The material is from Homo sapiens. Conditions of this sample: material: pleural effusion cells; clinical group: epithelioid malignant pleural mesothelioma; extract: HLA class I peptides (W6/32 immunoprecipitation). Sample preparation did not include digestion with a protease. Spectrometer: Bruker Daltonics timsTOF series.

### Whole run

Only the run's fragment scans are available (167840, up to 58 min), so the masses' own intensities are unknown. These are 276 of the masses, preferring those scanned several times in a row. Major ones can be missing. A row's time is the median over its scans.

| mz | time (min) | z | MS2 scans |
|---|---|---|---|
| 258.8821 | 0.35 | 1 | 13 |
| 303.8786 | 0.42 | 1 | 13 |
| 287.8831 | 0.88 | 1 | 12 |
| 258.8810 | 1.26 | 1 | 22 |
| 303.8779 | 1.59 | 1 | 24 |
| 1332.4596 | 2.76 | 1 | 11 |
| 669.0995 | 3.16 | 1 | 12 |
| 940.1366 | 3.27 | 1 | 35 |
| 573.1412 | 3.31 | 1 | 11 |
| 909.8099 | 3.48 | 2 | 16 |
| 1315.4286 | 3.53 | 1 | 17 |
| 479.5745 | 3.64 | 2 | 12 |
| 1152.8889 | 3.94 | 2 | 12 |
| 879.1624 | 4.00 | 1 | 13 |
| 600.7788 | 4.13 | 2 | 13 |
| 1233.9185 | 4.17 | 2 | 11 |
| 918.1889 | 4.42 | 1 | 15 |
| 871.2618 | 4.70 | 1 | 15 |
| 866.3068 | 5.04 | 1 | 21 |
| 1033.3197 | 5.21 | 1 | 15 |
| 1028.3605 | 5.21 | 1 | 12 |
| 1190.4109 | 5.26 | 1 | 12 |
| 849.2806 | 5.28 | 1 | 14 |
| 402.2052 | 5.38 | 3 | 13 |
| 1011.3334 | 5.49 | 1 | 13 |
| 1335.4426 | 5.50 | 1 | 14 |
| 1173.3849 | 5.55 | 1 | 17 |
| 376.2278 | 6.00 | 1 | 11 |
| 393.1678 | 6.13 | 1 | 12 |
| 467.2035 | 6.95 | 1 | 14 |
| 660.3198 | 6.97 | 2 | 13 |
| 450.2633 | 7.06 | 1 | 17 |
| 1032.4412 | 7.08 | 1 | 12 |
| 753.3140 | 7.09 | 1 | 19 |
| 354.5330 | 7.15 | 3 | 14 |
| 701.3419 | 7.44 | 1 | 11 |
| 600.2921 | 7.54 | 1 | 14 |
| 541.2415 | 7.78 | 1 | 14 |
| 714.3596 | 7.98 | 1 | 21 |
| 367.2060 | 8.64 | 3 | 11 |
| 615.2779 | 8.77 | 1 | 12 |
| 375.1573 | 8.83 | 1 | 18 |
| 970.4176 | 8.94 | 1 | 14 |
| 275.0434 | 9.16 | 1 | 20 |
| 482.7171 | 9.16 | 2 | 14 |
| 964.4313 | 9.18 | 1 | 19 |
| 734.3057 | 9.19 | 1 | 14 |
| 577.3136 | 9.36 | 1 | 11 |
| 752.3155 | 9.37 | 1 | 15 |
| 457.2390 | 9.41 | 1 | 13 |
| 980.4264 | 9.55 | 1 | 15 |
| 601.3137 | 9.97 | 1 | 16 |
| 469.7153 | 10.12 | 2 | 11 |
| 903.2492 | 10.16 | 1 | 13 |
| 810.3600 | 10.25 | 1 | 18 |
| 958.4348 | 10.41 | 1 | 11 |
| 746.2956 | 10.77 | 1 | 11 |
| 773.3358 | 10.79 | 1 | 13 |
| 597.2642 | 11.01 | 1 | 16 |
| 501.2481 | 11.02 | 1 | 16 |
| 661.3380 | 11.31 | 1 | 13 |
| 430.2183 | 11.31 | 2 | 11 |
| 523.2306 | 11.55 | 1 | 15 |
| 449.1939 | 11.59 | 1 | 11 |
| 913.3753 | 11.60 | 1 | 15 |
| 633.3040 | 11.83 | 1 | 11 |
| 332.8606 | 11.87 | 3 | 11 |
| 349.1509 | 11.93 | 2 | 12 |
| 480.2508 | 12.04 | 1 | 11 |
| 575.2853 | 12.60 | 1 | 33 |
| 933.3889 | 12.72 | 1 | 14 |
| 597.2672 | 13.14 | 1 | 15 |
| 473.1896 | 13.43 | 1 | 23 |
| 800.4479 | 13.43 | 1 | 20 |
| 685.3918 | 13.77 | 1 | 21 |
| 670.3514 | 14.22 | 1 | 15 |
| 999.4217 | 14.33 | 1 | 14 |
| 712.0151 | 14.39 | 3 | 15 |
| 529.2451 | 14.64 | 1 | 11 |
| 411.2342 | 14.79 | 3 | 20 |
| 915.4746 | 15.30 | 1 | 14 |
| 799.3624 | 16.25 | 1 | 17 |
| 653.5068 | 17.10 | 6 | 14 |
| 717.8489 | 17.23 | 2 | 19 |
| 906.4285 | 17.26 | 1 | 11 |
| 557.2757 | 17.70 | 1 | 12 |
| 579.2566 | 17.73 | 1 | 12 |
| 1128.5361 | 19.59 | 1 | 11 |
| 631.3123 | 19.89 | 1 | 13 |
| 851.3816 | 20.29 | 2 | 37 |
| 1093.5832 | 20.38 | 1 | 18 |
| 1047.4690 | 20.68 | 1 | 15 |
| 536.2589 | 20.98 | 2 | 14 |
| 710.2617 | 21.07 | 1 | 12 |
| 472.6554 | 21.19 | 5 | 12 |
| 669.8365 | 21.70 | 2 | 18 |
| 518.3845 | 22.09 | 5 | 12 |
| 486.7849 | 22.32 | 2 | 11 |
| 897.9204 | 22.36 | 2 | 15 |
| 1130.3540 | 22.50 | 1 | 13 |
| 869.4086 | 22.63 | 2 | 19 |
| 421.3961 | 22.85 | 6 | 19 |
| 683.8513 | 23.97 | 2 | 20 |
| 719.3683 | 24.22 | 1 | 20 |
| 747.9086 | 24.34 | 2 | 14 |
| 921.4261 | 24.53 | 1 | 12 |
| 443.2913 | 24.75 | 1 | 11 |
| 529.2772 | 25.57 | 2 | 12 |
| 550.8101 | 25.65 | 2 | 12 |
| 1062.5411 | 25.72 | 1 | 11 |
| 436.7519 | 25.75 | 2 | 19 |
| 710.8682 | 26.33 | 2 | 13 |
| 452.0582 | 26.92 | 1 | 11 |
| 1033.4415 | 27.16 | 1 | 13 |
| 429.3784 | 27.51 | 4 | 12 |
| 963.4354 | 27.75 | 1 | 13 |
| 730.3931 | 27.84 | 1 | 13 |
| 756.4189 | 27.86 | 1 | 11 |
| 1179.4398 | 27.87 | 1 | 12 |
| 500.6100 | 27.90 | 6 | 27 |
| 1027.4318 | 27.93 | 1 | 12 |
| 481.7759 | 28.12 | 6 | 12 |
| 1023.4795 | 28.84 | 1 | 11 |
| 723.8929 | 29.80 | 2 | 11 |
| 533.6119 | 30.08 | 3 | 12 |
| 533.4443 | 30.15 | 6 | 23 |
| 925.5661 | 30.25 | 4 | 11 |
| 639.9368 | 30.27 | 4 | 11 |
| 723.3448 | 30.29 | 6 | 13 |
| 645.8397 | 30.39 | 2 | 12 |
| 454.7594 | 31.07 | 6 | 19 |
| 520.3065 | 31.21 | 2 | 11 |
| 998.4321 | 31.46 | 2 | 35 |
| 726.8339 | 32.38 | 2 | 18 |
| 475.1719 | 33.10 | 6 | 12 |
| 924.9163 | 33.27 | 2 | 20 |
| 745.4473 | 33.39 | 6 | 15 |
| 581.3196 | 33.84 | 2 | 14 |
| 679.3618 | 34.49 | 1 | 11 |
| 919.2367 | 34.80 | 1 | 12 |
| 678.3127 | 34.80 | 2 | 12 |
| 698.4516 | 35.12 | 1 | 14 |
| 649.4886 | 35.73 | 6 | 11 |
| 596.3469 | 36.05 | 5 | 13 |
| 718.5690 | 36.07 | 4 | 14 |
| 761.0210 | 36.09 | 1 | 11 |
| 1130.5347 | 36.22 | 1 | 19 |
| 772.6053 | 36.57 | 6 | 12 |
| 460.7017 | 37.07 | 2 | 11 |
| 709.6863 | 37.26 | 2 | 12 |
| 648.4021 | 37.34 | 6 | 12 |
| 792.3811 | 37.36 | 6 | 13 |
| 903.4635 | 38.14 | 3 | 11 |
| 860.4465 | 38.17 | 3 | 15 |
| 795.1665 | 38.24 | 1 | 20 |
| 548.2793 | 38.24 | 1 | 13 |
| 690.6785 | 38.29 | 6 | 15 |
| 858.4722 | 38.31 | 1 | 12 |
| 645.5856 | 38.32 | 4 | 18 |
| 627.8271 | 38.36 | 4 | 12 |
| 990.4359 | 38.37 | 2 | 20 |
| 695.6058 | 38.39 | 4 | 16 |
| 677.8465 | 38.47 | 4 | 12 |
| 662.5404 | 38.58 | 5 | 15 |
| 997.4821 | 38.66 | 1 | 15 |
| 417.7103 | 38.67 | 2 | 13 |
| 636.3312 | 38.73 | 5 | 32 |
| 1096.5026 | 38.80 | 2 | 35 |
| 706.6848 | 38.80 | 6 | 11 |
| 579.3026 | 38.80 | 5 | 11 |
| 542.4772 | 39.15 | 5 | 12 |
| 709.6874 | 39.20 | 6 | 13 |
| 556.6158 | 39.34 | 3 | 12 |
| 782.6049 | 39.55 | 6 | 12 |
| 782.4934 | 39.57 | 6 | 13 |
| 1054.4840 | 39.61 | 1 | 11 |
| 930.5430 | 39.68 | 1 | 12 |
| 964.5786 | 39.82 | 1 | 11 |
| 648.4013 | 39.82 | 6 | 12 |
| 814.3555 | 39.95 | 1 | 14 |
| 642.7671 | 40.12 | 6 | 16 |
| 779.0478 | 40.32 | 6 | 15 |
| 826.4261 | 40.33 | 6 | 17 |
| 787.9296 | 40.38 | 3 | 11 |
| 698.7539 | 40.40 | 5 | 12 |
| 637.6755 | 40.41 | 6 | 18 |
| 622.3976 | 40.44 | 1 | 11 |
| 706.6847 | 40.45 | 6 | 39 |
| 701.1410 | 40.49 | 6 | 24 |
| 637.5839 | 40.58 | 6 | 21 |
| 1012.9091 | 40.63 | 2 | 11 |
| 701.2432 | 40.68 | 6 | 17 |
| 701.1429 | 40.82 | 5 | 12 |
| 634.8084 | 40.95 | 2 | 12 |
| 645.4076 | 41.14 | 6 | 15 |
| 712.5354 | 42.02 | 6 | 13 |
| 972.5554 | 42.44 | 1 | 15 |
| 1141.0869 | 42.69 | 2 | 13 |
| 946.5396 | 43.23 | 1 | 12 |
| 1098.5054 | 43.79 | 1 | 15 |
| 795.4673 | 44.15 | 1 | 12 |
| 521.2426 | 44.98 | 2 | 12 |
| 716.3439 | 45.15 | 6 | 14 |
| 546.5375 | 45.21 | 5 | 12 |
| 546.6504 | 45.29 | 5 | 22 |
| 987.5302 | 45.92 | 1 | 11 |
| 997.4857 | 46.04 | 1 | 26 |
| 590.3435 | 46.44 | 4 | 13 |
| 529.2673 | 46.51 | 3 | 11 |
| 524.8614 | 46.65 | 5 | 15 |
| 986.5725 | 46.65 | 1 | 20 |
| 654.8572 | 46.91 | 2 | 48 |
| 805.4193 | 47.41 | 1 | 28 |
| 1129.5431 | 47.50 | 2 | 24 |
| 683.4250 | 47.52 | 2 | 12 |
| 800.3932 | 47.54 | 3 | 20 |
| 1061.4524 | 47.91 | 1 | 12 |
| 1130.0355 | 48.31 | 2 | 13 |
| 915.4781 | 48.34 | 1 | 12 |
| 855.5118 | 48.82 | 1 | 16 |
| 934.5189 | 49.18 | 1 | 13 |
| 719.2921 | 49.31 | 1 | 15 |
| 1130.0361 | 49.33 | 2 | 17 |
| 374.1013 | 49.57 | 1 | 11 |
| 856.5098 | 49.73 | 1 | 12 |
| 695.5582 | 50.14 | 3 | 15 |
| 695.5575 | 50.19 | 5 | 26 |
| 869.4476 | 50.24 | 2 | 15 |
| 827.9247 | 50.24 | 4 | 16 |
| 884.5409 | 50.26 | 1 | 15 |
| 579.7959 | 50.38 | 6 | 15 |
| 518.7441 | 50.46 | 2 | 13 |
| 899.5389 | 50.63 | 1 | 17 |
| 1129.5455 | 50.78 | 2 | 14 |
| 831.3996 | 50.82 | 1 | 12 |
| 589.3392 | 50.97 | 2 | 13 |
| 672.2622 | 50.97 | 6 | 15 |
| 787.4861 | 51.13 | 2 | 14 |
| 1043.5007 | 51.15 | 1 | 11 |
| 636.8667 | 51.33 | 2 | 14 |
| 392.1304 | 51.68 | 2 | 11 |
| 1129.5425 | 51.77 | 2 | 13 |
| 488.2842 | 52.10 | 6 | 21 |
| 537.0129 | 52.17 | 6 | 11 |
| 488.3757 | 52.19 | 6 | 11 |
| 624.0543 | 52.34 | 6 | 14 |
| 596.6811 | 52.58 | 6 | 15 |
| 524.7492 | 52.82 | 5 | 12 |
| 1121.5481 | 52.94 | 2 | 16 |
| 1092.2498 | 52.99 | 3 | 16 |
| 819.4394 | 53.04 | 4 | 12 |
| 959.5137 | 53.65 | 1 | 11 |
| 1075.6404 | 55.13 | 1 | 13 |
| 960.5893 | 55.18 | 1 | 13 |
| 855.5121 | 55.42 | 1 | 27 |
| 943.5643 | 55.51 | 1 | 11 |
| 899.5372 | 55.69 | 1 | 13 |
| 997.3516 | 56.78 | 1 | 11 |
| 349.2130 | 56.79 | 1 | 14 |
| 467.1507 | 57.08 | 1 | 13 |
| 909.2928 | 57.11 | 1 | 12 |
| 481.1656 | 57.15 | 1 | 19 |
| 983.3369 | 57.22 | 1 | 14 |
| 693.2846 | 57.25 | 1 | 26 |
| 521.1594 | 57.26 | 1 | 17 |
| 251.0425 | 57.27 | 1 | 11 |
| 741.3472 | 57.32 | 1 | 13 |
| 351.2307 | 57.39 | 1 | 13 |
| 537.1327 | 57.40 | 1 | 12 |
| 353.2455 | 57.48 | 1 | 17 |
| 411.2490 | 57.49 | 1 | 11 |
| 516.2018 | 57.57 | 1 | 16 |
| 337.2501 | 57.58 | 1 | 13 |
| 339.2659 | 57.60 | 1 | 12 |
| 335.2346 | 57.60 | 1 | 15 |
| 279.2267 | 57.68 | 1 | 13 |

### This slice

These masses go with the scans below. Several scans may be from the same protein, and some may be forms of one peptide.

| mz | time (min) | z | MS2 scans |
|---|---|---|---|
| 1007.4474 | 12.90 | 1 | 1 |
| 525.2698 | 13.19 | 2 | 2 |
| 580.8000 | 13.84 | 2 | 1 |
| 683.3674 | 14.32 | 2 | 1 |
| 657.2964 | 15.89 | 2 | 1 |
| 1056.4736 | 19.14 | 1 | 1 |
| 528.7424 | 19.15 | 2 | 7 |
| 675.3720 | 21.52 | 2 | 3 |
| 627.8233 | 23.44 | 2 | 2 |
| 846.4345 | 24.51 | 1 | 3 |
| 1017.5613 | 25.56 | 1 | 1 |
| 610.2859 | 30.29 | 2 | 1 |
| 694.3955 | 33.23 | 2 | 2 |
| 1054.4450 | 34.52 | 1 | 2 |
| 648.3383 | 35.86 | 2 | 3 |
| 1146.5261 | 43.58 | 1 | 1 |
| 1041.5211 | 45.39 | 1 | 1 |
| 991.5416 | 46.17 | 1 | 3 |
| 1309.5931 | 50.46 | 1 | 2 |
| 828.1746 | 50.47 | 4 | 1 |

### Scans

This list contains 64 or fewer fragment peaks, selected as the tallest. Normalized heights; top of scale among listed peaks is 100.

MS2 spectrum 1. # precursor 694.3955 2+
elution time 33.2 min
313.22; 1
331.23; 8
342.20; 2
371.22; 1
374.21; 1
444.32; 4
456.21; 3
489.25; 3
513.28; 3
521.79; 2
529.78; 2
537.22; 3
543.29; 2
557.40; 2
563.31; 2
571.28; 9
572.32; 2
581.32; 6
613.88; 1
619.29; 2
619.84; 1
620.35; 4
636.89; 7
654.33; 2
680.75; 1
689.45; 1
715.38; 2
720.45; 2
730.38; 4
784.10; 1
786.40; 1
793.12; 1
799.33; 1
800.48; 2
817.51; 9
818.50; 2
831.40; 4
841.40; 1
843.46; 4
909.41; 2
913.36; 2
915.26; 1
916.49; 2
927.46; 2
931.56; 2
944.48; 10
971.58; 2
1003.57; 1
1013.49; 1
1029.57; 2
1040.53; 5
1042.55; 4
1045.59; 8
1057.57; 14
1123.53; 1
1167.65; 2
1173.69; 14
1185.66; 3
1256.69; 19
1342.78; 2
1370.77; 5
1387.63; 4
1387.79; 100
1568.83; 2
Annotated peaks: {"y3-H2O": 313.22, "y3": 331.23, "PYL internal": 374.21, "y4": 444.32, "y5": 557.40, "b5": 571.28, "b11-H2O^2": 619.84, "b11-NH3^2": 620.35, "y11^2": 636.89, "y6": 720.45, "y7-NH3": 800.48, "y7": 817.51, "y7 M+1": 818.50, "b7": 831.40, "a8": 916.49, "b8-NH3": 927.46, "y8": 931.56, "b8": 944.48, "a9": 1029.57, "b9-NH3": 1040.53, "y9": 1045.59, "b9": 1057.57, "b10-H2O": 1167.65, "y10": 1173.69, "b10": 1185.66, "b11": 1256.69, "precursor": 1387.79}
Peptide: DVKNNPYLIKAL [very high]

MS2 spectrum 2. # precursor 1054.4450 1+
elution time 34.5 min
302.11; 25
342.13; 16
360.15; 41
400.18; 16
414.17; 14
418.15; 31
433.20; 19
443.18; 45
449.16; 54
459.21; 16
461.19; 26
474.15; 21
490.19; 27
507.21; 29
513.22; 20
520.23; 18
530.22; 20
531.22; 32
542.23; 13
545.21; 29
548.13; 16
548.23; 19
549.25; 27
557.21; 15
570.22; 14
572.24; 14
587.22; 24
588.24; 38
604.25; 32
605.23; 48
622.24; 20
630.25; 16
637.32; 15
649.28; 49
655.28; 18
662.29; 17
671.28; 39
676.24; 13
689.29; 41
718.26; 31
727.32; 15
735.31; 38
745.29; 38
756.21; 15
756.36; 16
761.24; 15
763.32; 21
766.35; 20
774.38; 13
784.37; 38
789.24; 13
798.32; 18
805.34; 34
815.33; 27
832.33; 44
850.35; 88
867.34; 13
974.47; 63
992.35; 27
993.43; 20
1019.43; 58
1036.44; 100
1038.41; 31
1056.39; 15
Annotated peaks: {"MLD internal": 360.15, "DTNS internal": 418.15, "b4": 433.20, "TMLD internal": 461.19, "y4-NH3": 490.19, "y4": 507.21, "a5": 520.23, "b5-H2O": 530.22, "b5": 548.23, "y5": 622.24, "b6": 649.28, "y6": 735.31, "b7": 763.32, "b8-H2O": 832.33, "b8": 850.35, "precursor-H2O": 1036.44}
Peptide: STMLDTNSW [very high]

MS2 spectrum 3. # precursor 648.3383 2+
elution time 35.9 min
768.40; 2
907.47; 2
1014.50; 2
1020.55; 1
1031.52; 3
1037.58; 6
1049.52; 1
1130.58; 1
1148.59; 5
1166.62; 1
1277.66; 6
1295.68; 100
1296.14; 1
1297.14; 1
Annotated peaks: {"y6": 768.40, "y7-NH3": 907.47, "b8-NH3": 1014.50, "y8-NH3": 1020.55, "b8": 1031.52, "y8": 1037.58, "b9": 1130.58, "y9": 1166.62, "precursor": 1295.68}
Peptide: EEIREAFRVF [very high]

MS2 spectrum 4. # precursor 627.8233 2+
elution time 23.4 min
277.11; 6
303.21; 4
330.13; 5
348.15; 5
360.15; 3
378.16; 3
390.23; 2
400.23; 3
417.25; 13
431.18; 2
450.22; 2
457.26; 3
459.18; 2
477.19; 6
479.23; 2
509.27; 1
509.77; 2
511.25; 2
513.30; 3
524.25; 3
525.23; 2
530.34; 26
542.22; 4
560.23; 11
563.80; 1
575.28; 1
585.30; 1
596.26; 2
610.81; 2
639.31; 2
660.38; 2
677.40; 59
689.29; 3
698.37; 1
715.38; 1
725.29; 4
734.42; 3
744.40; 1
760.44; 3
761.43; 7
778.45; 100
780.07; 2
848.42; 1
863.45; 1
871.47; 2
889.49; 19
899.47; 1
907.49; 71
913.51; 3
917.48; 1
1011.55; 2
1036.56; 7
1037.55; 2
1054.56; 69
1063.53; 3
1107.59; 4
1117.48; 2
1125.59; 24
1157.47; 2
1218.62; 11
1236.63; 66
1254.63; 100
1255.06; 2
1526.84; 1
Annotated peaks: {"FE internal": 277.11, "y2": 303.21, "b3": 348.15, "FET-H2O internal": 360.15, "FET internal": 378.16, "y3-NH3": 400.23, "y3": 417.25, "b4-H2O": 459.18, "b4": 477.19, "y4-NH3": 513.30, "FETF internal": 525.23, "y4": 530.34, "b5-H2O": 560.23, "y5-NH3": 660.38, "y5": 677.40, "y6-H2O": 760.44, "y6-NH3": 761.43, "y6": 778.45, "y7-H2O": 889.49, "y7": 907.49, "y8": 1054.56, "y9-H2O": 1107.59, "y9": 1125.59, "precursor": 1254.63}
Peptide: EAFETFINKR [very high]

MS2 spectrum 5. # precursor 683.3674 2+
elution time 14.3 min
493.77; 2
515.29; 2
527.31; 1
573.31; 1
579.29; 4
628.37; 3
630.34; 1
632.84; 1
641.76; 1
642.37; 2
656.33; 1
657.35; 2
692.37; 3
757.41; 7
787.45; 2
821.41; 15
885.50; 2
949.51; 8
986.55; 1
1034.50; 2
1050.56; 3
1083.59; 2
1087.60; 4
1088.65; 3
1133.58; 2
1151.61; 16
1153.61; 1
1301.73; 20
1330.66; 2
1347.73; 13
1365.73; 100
Annotated peaks: {"y5-CH4SO": 515.29, "b5-H2O": 527.31, "y5": 579.29, "y6-CH4SO": 628.37, "y11^2": 632.84, "b6-NH3": 657.35, "y6": 692.37, "y7-CH4SO": 757.41, "b7": 787.45, "y7": 821.41, "y8-CH4SO": 885.50, "y8": 949.51, "y9-CH4SO": 986.55, "y9": 1050.56, "y10-CH4SO": 1087.60, "y10-H2O": 1133.58, "y10": 1151.61, "precursor": 1365.73}
Peptide: TITTKELGTVM(ox)R [very high]

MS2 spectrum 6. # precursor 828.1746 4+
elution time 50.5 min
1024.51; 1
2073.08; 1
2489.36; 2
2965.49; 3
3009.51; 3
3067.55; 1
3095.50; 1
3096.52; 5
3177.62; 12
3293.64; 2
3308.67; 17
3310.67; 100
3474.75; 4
Annotated peaks: no assignments
Peptide: unidentified

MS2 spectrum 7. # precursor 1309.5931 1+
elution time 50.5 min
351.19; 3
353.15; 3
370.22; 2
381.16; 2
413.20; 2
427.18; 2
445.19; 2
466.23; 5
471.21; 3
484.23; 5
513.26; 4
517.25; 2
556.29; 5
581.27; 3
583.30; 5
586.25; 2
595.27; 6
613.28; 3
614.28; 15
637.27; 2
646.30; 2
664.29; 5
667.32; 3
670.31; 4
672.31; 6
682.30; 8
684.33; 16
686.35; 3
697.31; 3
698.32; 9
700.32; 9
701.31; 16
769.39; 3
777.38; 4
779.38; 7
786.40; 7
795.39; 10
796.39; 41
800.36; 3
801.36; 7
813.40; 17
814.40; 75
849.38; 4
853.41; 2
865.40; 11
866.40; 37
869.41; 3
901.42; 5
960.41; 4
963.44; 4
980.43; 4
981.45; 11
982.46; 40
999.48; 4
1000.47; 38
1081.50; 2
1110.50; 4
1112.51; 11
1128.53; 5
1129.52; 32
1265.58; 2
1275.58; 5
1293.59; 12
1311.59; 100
Annotated peaks: {"b4": 445.19, "b6-H2O": 595.27, "b6": 613.28, "a7": 672.31, "b7-H2O": 682.30, "y5": 697.31, "b7": 700.32, "b8-H2O": 795.39, "b8": 813.40, "y7": 865.40, "y8": 980.43, "b9-H2O": 981.45, "b9": 999.48, "b10-H2O": 1110.50, "b10": 1128.53}
Peptide: ETVDPASLWEY [high]

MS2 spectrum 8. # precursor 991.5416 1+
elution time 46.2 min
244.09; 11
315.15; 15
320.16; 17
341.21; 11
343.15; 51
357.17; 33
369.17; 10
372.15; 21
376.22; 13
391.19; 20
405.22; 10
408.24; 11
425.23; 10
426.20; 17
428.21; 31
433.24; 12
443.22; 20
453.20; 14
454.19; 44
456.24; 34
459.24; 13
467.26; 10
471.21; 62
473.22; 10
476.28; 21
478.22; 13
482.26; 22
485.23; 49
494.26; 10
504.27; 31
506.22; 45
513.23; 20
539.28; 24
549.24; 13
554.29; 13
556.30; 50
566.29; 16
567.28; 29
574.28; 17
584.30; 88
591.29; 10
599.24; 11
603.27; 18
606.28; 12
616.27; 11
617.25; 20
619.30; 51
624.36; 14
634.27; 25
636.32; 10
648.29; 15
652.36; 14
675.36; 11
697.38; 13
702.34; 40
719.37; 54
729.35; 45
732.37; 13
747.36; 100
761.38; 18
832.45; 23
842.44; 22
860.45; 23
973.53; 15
Annotated peaks: {"DAG internal": 244.09, "GVY internal": 320.16, "DAGV internal": 343.15, "b3": 357.17, "QDAG internal": 372.15, "VYL internal": 376.22, "AGVY internal": 391.19, "b4": 428.21, "GVYL internal": 433.24, "b5": 485.23, "a6": 556.30, "b6-H2O": 566.29, "b6-NH3": 567.28, "b6": 584.30, "a7": 719.37, "b7-H2O": 729.35, "y7-H2O": 732.37, "b7": 747.36, "a8": 832.45, "b8-H2O": 842.44, "b8": 860.45, "precursor-H2O": 973.53}
Peptide: IQDAGVYLL [high]

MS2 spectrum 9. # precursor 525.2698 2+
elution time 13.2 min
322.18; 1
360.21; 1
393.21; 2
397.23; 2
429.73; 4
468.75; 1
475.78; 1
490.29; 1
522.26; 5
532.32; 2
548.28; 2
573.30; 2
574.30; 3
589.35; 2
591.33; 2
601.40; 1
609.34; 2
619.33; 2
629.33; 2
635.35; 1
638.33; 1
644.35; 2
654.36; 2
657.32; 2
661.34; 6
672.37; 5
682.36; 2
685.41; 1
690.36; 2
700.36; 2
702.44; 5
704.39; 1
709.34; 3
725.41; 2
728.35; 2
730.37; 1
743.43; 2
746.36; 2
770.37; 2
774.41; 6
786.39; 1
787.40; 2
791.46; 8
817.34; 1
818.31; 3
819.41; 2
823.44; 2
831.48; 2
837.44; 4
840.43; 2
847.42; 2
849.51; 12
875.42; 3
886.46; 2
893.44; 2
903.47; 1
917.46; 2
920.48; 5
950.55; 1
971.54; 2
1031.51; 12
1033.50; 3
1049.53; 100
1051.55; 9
Compared with scan 3, this peptide measures about 246.14 Da lighter. Shifted by that mass: that scan's y6 to 522.26 (y4 here), y8 to 791.46 (y6 here), y9 to 920.48 (y7 here).
Annotated peaks: {"y2": 322.18, "y3": 393.21, "y4": 522.26, "b5": 657.32, "y5-NH3": 661.34, "b6": 728.35, "y6-NH3": 774.41, "y6": 791.46, "a7": 847.42, "b7": 875.42, "y7-NH3": 903.47, "y7": 920.48, "precursor": 1049.53}
Peptide: EEIREAFR [high]
Another precursor seems to contribute: DVKDKNSVF, 2+, precursor 526.27. Ions: b6 700.36, y6 709.34, b7 787.40, y7 837.44, b8 886.46

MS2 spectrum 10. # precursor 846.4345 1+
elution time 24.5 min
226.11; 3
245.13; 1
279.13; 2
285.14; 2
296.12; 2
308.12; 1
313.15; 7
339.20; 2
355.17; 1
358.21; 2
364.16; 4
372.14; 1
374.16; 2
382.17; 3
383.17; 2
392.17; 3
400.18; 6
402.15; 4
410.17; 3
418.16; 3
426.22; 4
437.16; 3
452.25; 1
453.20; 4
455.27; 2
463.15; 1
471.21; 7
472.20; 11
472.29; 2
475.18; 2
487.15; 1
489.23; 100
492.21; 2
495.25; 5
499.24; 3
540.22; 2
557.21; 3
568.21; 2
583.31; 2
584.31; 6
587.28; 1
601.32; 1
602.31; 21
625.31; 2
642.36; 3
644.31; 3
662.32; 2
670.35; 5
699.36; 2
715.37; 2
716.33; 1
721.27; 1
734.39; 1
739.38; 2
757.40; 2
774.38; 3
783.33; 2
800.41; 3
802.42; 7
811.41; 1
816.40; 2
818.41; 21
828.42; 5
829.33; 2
Annotated peaks: {"PQ internal": 226.11, "b2": 245.13, "PQS internal": 313.15, "LPQ internal": 339.20, "b3": 358.21, "y4-H2O": 374.16, "y4": 392.17, "PQSS internal": 400.18, "b4": 455.27, "y5-H2O": 471.21, "y5-NH3": 472.20, "y5": 489.23, "b5": 583.31, "y6-H2O": 584.31, "y6": 602.31, "a6": 642.36, "b6": 670.35, "y7": 715.37, "b7-H2O": 739.38, "b7": 757.40, "precursor-H2O": 828.42}
Peptide: MLLPQSSA [high]

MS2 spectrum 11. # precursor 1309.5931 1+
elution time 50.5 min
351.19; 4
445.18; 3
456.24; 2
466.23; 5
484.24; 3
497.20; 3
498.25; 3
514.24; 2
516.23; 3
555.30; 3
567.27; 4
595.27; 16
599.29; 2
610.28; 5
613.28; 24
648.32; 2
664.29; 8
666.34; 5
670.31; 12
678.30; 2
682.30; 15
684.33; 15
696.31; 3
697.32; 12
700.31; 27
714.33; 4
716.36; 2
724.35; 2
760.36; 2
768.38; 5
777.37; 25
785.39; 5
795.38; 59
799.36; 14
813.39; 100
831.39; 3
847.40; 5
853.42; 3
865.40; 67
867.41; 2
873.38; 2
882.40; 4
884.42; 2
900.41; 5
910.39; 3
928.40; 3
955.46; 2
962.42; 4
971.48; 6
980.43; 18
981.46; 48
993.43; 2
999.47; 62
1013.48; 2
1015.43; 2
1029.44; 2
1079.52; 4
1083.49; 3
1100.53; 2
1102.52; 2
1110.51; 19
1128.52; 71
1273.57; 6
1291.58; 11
Same precursor as scan 7 and at about the same time. The peaks in common include that scan's b6, b7, b8, b9, b10, y5, y7 and y8.
Annotated peaks: {"b4": 445.18, "y3": 497.20, "b6-H2O": 595.27, "y4": 610.28, "b6": 613.28, "b7-H2O": 682.30, "PASLWE internal": 684.33, "y5": 697.32, "b7": 700.31, "a8": 785.39, "b8-H2O": 795.38, "b8": 813.39, "y7-H2O": 847.40, "y7": 865.40, "y8-H2O": 962.42, "a9": 971.48, "y8": 980.43, "b9-H2O": 981.46, "b9": 999.47, "y9": 1079.52, "a10": 1100.53, "b10-H2O": 1110.51, "b10": 1128.52, "precursor-H2O": 1291.58}
Peptide: ETVDPASLWEY [very high]

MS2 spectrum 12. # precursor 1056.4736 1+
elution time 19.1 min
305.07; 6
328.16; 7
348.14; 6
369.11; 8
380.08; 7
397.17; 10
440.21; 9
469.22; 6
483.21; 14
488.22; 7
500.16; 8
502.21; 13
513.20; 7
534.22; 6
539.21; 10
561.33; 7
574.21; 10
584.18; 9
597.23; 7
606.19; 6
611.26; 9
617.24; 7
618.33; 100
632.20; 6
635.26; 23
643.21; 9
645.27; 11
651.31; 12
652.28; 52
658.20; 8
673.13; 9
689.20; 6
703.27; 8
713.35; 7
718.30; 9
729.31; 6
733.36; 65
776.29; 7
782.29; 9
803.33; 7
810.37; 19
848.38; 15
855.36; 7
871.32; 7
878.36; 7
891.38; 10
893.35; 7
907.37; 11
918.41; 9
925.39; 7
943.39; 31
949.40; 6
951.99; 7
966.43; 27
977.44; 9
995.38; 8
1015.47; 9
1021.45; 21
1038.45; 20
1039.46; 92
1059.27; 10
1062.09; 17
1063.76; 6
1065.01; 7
Annotated peaks: {"y5": 618.33, "b6-NH3": 635.26, "b6": 652.28, "y6": 733.36, "y7": 848.38, "b8-H2O": 907.37, "b8": 925.39, "precursor-H2O": 1038.45, "precursor-NH3": 1039.46}
Peptide: AHDDGRWSL [very high]

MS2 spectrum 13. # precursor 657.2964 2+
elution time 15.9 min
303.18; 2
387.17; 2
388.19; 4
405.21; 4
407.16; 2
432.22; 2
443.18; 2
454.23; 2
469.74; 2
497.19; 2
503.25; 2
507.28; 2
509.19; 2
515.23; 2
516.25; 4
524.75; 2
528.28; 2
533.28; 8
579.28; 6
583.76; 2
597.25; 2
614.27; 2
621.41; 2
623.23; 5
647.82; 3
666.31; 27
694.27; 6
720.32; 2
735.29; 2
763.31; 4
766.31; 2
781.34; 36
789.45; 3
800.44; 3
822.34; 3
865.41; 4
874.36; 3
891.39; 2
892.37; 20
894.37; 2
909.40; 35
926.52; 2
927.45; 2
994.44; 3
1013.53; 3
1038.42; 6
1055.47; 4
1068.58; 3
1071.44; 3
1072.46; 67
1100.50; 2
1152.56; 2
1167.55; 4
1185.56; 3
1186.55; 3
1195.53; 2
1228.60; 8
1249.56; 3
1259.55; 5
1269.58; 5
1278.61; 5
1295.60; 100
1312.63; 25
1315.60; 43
Annotated peaks: {"y2": 303.18, "b3-NH3": 388.19, "b3": 405.21, "YQD internal": 407.16, "y3": 432.22, "b4-NH3": 516.25, "b4": 533.28, "y4": 579.28, "y5": 666.31, "y6-H2O": 763.31, "y6": 781.34, "y7-H2O": 891.39, "y7-NH3": 892.37, "y7": 909.40, "b8-NH3": 994.44, "y8-NH3": 1055.47, "y8": 1072.46, "y9-H2O": 1167.55, "y9": 1185.56, "y9 M+1": 1186.55}
Peptide: QIYQDSFEQR [high]

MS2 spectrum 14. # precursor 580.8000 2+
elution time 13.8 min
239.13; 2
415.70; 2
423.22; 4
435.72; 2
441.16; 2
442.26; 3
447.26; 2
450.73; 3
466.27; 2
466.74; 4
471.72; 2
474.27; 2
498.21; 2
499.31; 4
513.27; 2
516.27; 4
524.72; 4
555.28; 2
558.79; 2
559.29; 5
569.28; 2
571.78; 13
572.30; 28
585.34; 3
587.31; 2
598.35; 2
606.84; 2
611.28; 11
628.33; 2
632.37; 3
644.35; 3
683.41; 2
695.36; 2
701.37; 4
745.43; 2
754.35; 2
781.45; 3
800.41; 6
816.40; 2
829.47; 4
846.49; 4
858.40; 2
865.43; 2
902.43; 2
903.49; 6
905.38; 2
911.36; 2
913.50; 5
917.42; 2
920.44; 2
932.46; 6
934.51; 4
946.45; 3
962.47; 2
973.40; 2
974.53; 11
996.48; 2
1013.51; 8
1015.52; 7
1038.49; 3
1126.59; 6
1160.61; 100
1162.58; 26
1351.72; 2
Annotated peaks: no assignments
Peptide: not identified

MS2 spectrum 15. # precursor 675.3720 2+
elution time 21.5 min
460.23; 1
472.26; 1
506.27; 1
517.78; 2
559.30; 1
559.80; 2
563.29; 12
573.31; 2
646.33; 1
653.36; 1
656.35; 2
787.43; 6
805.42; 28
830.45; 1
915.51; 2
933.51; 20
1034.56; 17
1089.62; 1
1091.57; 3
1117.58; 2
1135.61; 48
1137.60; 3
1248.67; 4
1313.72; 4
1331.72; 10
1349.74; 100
Compared with scan 5, this peptide measures about 15.99 Da lighter. The peaks in common include scan 5's b7. Moved by the same mass: scan 5's y5 to 563.29, y7 to 805.42, y8 to 933.51, y9 to 1034.56, y10 to 1135.61.
Annotated peaks: {"TTKE internal": 460.23, "y4": 506.27, "y9^2": 517.78, "y10-H2O^2": 559.30, "y10-NH3^2": 559.80, "y5": 563.29, "b6-H2O": 656.35, "b7": 787.43, "y7": 805.42, "y8-H2O": 915.51, "y8": 933.51, "y9": 1034.56, "y10-H2O": 1117.58, "y10": 1135.61, "y11": 1248.67, "precursor": 1349.74}
Peptide: TITTKELGTVMR [very high]

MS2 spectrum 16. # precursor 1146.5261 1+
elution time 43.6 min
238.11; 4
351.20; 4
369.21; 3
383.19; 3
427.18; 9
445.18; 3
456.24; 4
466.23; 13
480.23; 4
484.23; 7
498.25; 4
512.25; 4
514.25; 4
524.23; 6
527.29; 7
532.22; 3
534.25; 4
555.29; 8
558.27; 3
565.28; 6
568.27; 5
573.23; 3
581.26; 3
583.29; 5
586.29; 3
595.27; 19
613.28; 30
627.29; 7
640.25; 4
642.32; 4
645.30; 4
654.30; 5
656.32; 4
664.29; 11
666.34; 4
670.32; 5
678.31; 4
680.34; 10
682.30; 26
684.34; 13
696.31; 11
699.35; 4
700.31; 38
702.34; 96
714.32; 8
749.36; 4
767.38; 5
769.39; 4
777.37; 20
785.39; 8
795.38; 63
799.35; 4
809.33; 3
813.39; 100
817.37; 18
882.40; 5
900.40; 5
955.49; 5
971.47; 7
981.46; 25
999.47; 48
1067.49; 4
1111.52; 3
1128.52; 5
Compared with scan 7, this peptide measures about 163.07 Da lighter. The peaks in common include that scan's b4, b6, b7, b8 and b9. Moved by the same mass: scan 7's y5 to 534.25 (y4 here), y7 to 702.34 (y6 here), y8 to 817.37 (y7 here).
Annotated peaks: {"PASL internal": 369.21, "VDPA internal": 383.19, "b4": 445.18, "b5-H2O": 524.23, "y4": 534.25, "PASLW internal": 555.29, "b6-H2O": 595.27, "b6": 613.28, "b7-H2O": 682.30, "y6-H2O": 684.34, "b7": 700.31, "y6": 702.34, "a8": 785.39, "b8-H2O": 795.38, "y7-H2O": 799.35, "b8": 813.39, "y7": 817.37, "a9": 971.47, "b9-H2O": 981.46, "b9": 999.47, "precursor-H2O": 1128.52}
Peptide: ETVDPASLWE [very high]

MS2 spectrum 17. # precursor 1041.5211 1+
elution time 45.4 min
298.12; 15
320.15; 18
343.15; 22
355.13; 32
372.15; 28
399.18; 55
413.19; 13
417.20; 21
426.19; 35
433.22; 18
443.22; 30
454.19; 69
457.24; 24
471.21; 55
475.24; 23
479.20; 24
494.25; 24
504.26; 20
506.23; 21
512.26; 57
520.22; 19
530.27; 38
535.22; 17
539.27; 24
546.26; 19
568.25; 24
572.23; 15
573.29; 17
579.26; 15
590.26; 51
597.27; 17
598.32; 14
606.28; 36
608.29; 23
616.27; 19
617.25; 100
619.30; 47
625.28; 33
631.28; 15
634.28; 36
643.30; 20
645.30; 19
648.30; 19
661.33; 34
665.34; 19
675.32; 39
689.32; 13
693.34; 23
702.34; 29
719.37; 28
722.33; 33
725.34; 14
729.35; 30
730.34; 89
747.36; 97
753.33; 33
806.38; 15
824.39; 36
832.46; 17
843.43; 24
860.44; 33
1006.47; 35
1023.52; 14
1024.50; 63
Annotated peaks: {"GVY internal": 320.15, "DAGV internal": 343.15, "b4": 372.15, "a5": 443.22, "b5-NH3": 454.19, "b5": 471.21, "a6": 606.28, "b6-H2O": 616.27, "b6-NH3": 617.25, "b6": 634.28, "a7": 719.37, "b7-H2O": 729.35, "b7": 747.36, "a8": 832.46, "b8": 860.44, "precursor-NH3": 1024.50}
Peptide: QDAGVYLLY [very high]

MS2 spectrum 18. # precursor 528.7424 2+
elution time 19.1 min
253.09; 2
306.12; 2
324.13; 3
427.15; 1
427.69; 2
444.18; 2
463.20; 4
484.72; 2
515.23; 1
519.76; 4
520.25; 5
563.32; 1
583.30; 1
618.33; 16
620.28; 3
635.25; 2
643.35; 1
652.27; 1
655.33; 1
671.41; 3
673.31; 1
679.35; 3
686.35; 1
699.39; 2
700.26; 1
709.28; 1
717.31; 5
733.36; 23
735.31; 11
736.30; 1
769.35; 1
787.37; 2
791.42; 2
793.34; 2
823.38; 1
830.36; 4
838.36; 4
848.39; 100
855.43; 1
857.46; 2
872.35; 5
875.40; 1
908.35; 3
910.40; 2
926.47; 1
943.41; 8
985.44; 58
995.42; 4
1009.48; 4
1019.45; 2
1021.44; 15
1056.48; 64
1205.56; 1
The same neutral mass as scan 12, at another charge and at about the same time. Recurring here: that scan's b6, y5, y6 and y7.
Annotated peaks: {"HD internal": 253.09, "b3-H2O": 306.12, "b3": 324.13, "DDGR internal": 444.18, "b8^2": 463.20, "y8-NH3^2": 484.72, "DGRW internal": 515.23, "y5": 618.33, "b6-NH3": 635.25, "b6": 652.27, "y6": 733.36, "b7": 838.36, "y7": 848.39, "b8-NH3": 908.35, "y8": 985.44, "precursor": 1056.48}
Peptide: AHDDGRWSL [very high]

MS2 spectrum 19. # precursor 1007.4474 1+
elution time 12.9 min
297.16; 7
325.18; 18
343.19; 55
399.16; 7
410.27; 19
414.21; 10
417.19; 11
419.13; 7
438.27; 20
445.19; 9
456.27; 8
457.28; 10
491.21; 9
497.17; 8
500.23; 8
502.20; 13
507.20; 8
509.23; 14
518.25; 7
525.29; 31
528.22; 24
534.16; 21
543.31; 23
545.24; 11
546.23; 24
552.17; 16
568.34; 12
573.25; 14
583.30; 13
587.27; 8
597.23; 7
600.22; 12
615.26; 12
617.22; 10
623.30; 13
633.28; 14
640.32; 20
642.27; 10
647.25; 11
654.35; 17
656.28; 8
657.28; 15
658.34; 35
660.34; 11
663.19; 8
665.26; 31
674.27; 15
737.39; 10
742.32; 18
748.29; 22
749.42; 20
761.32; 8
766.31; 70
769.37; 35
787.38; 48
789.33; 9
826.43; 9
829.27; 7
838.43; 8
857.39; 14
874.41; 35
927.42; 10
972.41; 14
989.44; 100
Annotated peaks: {"b3": 343.19, "TLSD internal": 417.19, "SDES internal": 419.13, "b4-H2O": 438.27, "LSDE internal": 445.19, "b4": 456.27, "b5-H2O": 525.29, "y5-H2O": 534.16, "b5": 543.31, "y5": 552.17, "b6-H2O": 640.32, "y6-H2O": 647.25, "b6": 658.34, "y6": 665.26, "y7-H2O": 748.29, "y7": 766.31, "b7-H2O": 769.37, "b7": 787.38, "b8-NH3": 857.39, "b8": 874.41, "precursor-H2O": 989.44}
Peptide: LQTLSDESD [very high]

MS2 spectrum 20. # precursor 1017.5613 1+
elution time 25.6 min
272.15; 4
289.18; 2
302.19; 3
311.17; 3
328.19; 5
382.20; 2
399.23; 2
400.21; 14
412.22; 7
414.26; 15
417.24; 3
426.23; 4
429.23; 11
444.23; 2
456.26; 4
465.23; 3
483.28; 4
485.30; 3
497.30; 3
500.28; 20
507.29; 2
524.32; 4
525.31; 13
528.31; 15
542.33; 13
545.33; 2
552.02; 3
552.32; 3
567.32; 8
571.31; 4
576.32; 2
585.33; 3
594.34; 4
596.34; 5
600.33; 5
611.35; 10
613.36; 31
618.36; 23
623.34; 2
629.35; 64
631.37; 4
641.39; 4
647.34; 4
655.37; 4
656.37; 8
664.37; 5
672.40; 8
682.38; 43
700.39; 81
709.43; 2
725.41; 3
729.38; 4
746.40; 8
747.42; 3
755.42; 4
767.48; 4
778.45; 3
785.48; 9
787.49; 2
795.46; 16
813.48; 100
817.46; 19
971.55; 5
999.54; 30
Annotated peaks: {"b3": 272.15, "AQK internal": 328.19, "b4-H2O": 382.20, "b4": 400.21, "b5": 528.31, "b6-H2O": 611.35, "y5": 618.36, "b6": 629.35, "a7": 672.40, "b7-H2O": 682.38, "b7": 700.39, "y6-NH3": 729.38, "y6": 746.40, "a8": 785.48, "b8-H2O": 795.46, "b8": 813.48, "y7": 817.46, "precursor-H2O": 999.54}
Peptide: SIAQKTAIW [very high]

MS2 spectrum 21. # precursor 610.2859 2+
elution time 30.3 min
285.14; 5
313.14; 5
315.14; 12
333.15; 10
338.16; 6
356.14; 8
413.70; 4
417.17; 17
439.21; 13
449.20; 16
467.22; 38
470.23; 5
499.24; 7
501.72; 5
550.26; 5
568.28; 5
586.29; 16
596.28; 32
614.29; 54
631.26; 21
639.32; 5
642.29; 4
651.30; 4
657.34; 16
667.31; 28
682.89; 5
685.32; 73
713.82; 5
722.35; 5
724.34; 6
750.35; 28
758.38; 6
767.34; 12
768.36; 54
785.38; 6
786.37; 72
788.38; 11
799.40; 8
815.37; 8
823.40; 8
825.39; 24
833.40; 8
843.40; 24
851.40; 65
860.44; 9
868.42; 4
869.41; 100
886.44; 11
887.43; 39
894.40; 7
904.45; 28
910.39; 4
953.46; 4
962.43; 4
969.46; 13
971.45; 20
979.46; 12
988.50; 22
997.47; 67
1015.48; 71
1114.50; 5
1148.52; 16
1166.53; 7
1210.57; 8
Annotated peaks: {"HF internal": 285.14, "y2-H2O": 315.14, "y3-NH3": 417.17, "b4": 467.22, "b9-H2O^2": 499.24, "a5": 586.29, "b5-H2O": 596.28, "b5": 614.29, "a6": 657.34, "b6-H2O": 667.31, "b6": 685.32, "a7": 758.38, "b7-H2O": 768.36, "b7": 786.37, "b8-H2O": 869.41, "b8": 887.43, "b9-H2O": 997.47, "b9": 1015.48}
Peptide: ETVHFATTQW [very high]

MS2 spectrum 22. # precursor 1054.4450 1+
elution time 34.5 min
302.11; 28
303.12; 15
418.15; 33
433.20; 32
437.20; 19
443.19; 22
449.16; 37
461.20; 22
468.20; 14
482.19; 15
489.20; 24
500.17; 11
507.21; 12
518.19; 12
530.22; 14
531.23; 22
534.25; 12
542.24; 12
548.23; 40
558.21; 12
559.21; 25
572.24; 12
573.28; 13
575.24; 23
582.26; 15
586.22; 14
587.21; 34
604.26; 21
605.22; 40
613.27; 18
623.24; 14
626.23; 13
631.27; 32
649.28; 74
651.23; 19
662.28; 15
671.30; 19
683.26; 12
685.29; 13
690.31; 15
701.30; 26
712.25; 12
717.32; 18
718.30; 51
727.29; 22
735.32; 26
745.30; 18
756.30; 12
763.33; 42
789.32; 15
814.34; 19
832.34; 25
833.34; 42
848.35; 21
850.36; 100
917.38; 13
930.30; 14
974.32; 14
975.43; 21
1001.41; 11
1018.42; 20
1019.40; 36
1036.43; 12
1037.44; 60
The same precursor as scan 2 and at about the same time. Recurring here: that scan's b4, b5, b6, b7, b8, y4 and y6.
Annotated peaks: {"DTNS internal": 418.15, "b4": 433.20, "TMLD internal": 461.20, "y4-H2O": 489.20, "y4": 507.21, "b5-H2O": 530.22, "b5": 548.23, "y5-NH3": 605.22, "b6-H2O": 631.27, "b6": 649.28, "y6-H2O": 717.32, "y6-NH3": 718.30, "y6": 735.32, "b7-H2O": 745.30, "b7": 763.33, "b8-H2O": 832.34, "y7-H2O": 848.35, "b8": 850.36, "precursor-H2O": 1036.43}
Peptide: STMLDTNSW [very high]

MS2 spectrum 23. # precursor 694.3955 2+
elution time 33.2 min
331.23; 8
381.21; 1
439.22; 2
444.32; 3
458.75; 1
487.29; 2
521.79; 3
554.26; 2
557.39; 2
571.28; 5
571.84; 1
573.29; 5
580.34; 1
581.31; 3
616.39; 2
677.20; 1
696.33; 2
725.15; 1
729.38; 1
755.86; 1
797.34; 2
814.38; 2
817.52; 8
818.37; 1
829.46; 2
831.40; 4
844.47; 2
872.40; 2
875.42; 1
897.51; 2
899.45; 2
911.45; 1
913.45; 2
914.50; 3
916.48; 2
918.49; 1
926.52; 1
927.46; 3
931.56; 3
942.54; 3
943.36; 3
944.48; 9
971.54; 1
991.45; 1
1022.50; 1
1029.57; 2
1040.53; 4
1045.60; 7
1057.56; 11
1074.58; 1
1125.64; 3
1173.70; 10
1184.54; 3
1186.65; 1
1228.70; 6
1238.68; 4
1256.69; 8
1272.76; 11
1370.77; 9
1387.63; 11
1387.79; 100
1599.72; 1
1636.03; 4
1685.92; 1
The same precursor as scan 1 and at about the same time. Recurring here: scan 1's b11, y3, y4, y5, y7, y8, y9 and y10.
Annotated peaks: {"y3": 331.23, "b4-H2O": 439.22, "y4": 444.32, "PYLI internal": 487.29, "b5-NH3": 554.26, "y5": 557.39, "b5": 571.28, "b7-NH3": 814.38, "y7": 817.52, "b7": 831.40, "a8": 916.48, "b8-NH3": 927.46, "y8": 931.56, "b8": 944.48, "a9": 1029.57, "b9-NH3": 1040.53, "y9": 1045.60, "b9": 1057.56, "y10": 1173.70, "a11": 1228.70, "b11-H2O": 1238.68, "b11": 1256.69, "y11": 1272.76, "precursor": 1387.79}
Peptide: DVKNNPYLIKAL [very high]

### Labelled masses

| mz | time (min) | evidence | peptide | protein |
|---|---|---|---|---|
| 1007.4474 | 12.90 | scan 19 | LQTLSDESD | VAC14 |
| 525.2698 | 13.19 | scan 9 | EEIREAFR | CALM1 (or a close relative) |
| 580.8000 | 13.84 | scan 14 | unlabelled | - |
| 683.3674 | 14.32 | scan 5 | TITTKELGTVM(ox)R | CALM1 |
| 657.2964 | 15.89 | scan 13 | QIYQDSFEQR | CUL4B |
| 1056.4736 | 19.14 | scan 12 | AHDDGRWSL | FSCN1 |
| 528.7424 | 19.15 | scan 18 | AHDDGRWSL | FSCN1 |
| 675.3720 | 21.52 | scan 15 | TITTKELGTVMR | CALM1 |
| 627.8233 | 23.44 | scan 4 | EAFETFINKR | CUL4B |
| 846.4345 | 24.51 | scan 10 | MLLPQSSA | VAC14 |
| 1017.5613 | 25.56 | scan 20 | SIAQKTAIW | ANAPC5 |
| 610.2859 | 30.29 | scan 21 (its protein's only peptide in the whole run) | ETVHFATTQW | JARID2 (rests on one peptide) |
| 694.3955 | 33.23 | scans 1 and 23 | DVKNNPYLIKAL | VAC14 |
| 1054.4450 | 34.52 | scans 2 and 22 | STMLDTNSW | PGAP1 |
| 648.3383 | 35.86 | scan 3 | EEIREAFRVF | CALM1 (or a close relative) |
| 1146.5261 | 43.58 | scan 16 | ETVDPASLWE | FSCN1 |
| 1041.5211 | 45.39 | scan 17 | QDAGVYLLY | TNFSF13 |
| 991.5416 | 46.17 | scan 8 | IQDAGVYLL | TNFSF13 |
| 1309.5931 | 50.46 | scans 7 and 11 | ETVDPASLWEY | FSCN1 |
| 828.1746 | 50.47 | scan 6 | unlabelled | - |

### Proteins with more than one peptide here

- Scans 1, 10, 19 and 23: 3 peptides of Protein VAC14 homolog (VAC14, Q08AM6). These scans cover residues 448-456, 686-697 and 702-709 of its 782 residues.
- Scans 3, 5, 9 and 15: 3 peptides of Calmodulin-1 (CALM1, P0DP23). These scans cover residues 27-38 and 84-93 of its 149 residues. 2 of the peptides could also come from a close relative.
- Scans 4 and 13: 2 peptides of Cullin-4B (CUL4B, Q13620). These scans cover residues 379-388 and 546-555 of its 913 residues.
- Scans 7, 11, 12, 16 and 18: 3 peptides of Fascin (FSCN1, Q16658). These scans cover residues 95-103 and 483-493 of its 493 residues.
- Scans 8 and 17: 2 peptides of Tumor necrosis factor ligand superfamily member 13 (TNFSF13, O75888). These scans cover residues 157-166 of its 250 residues.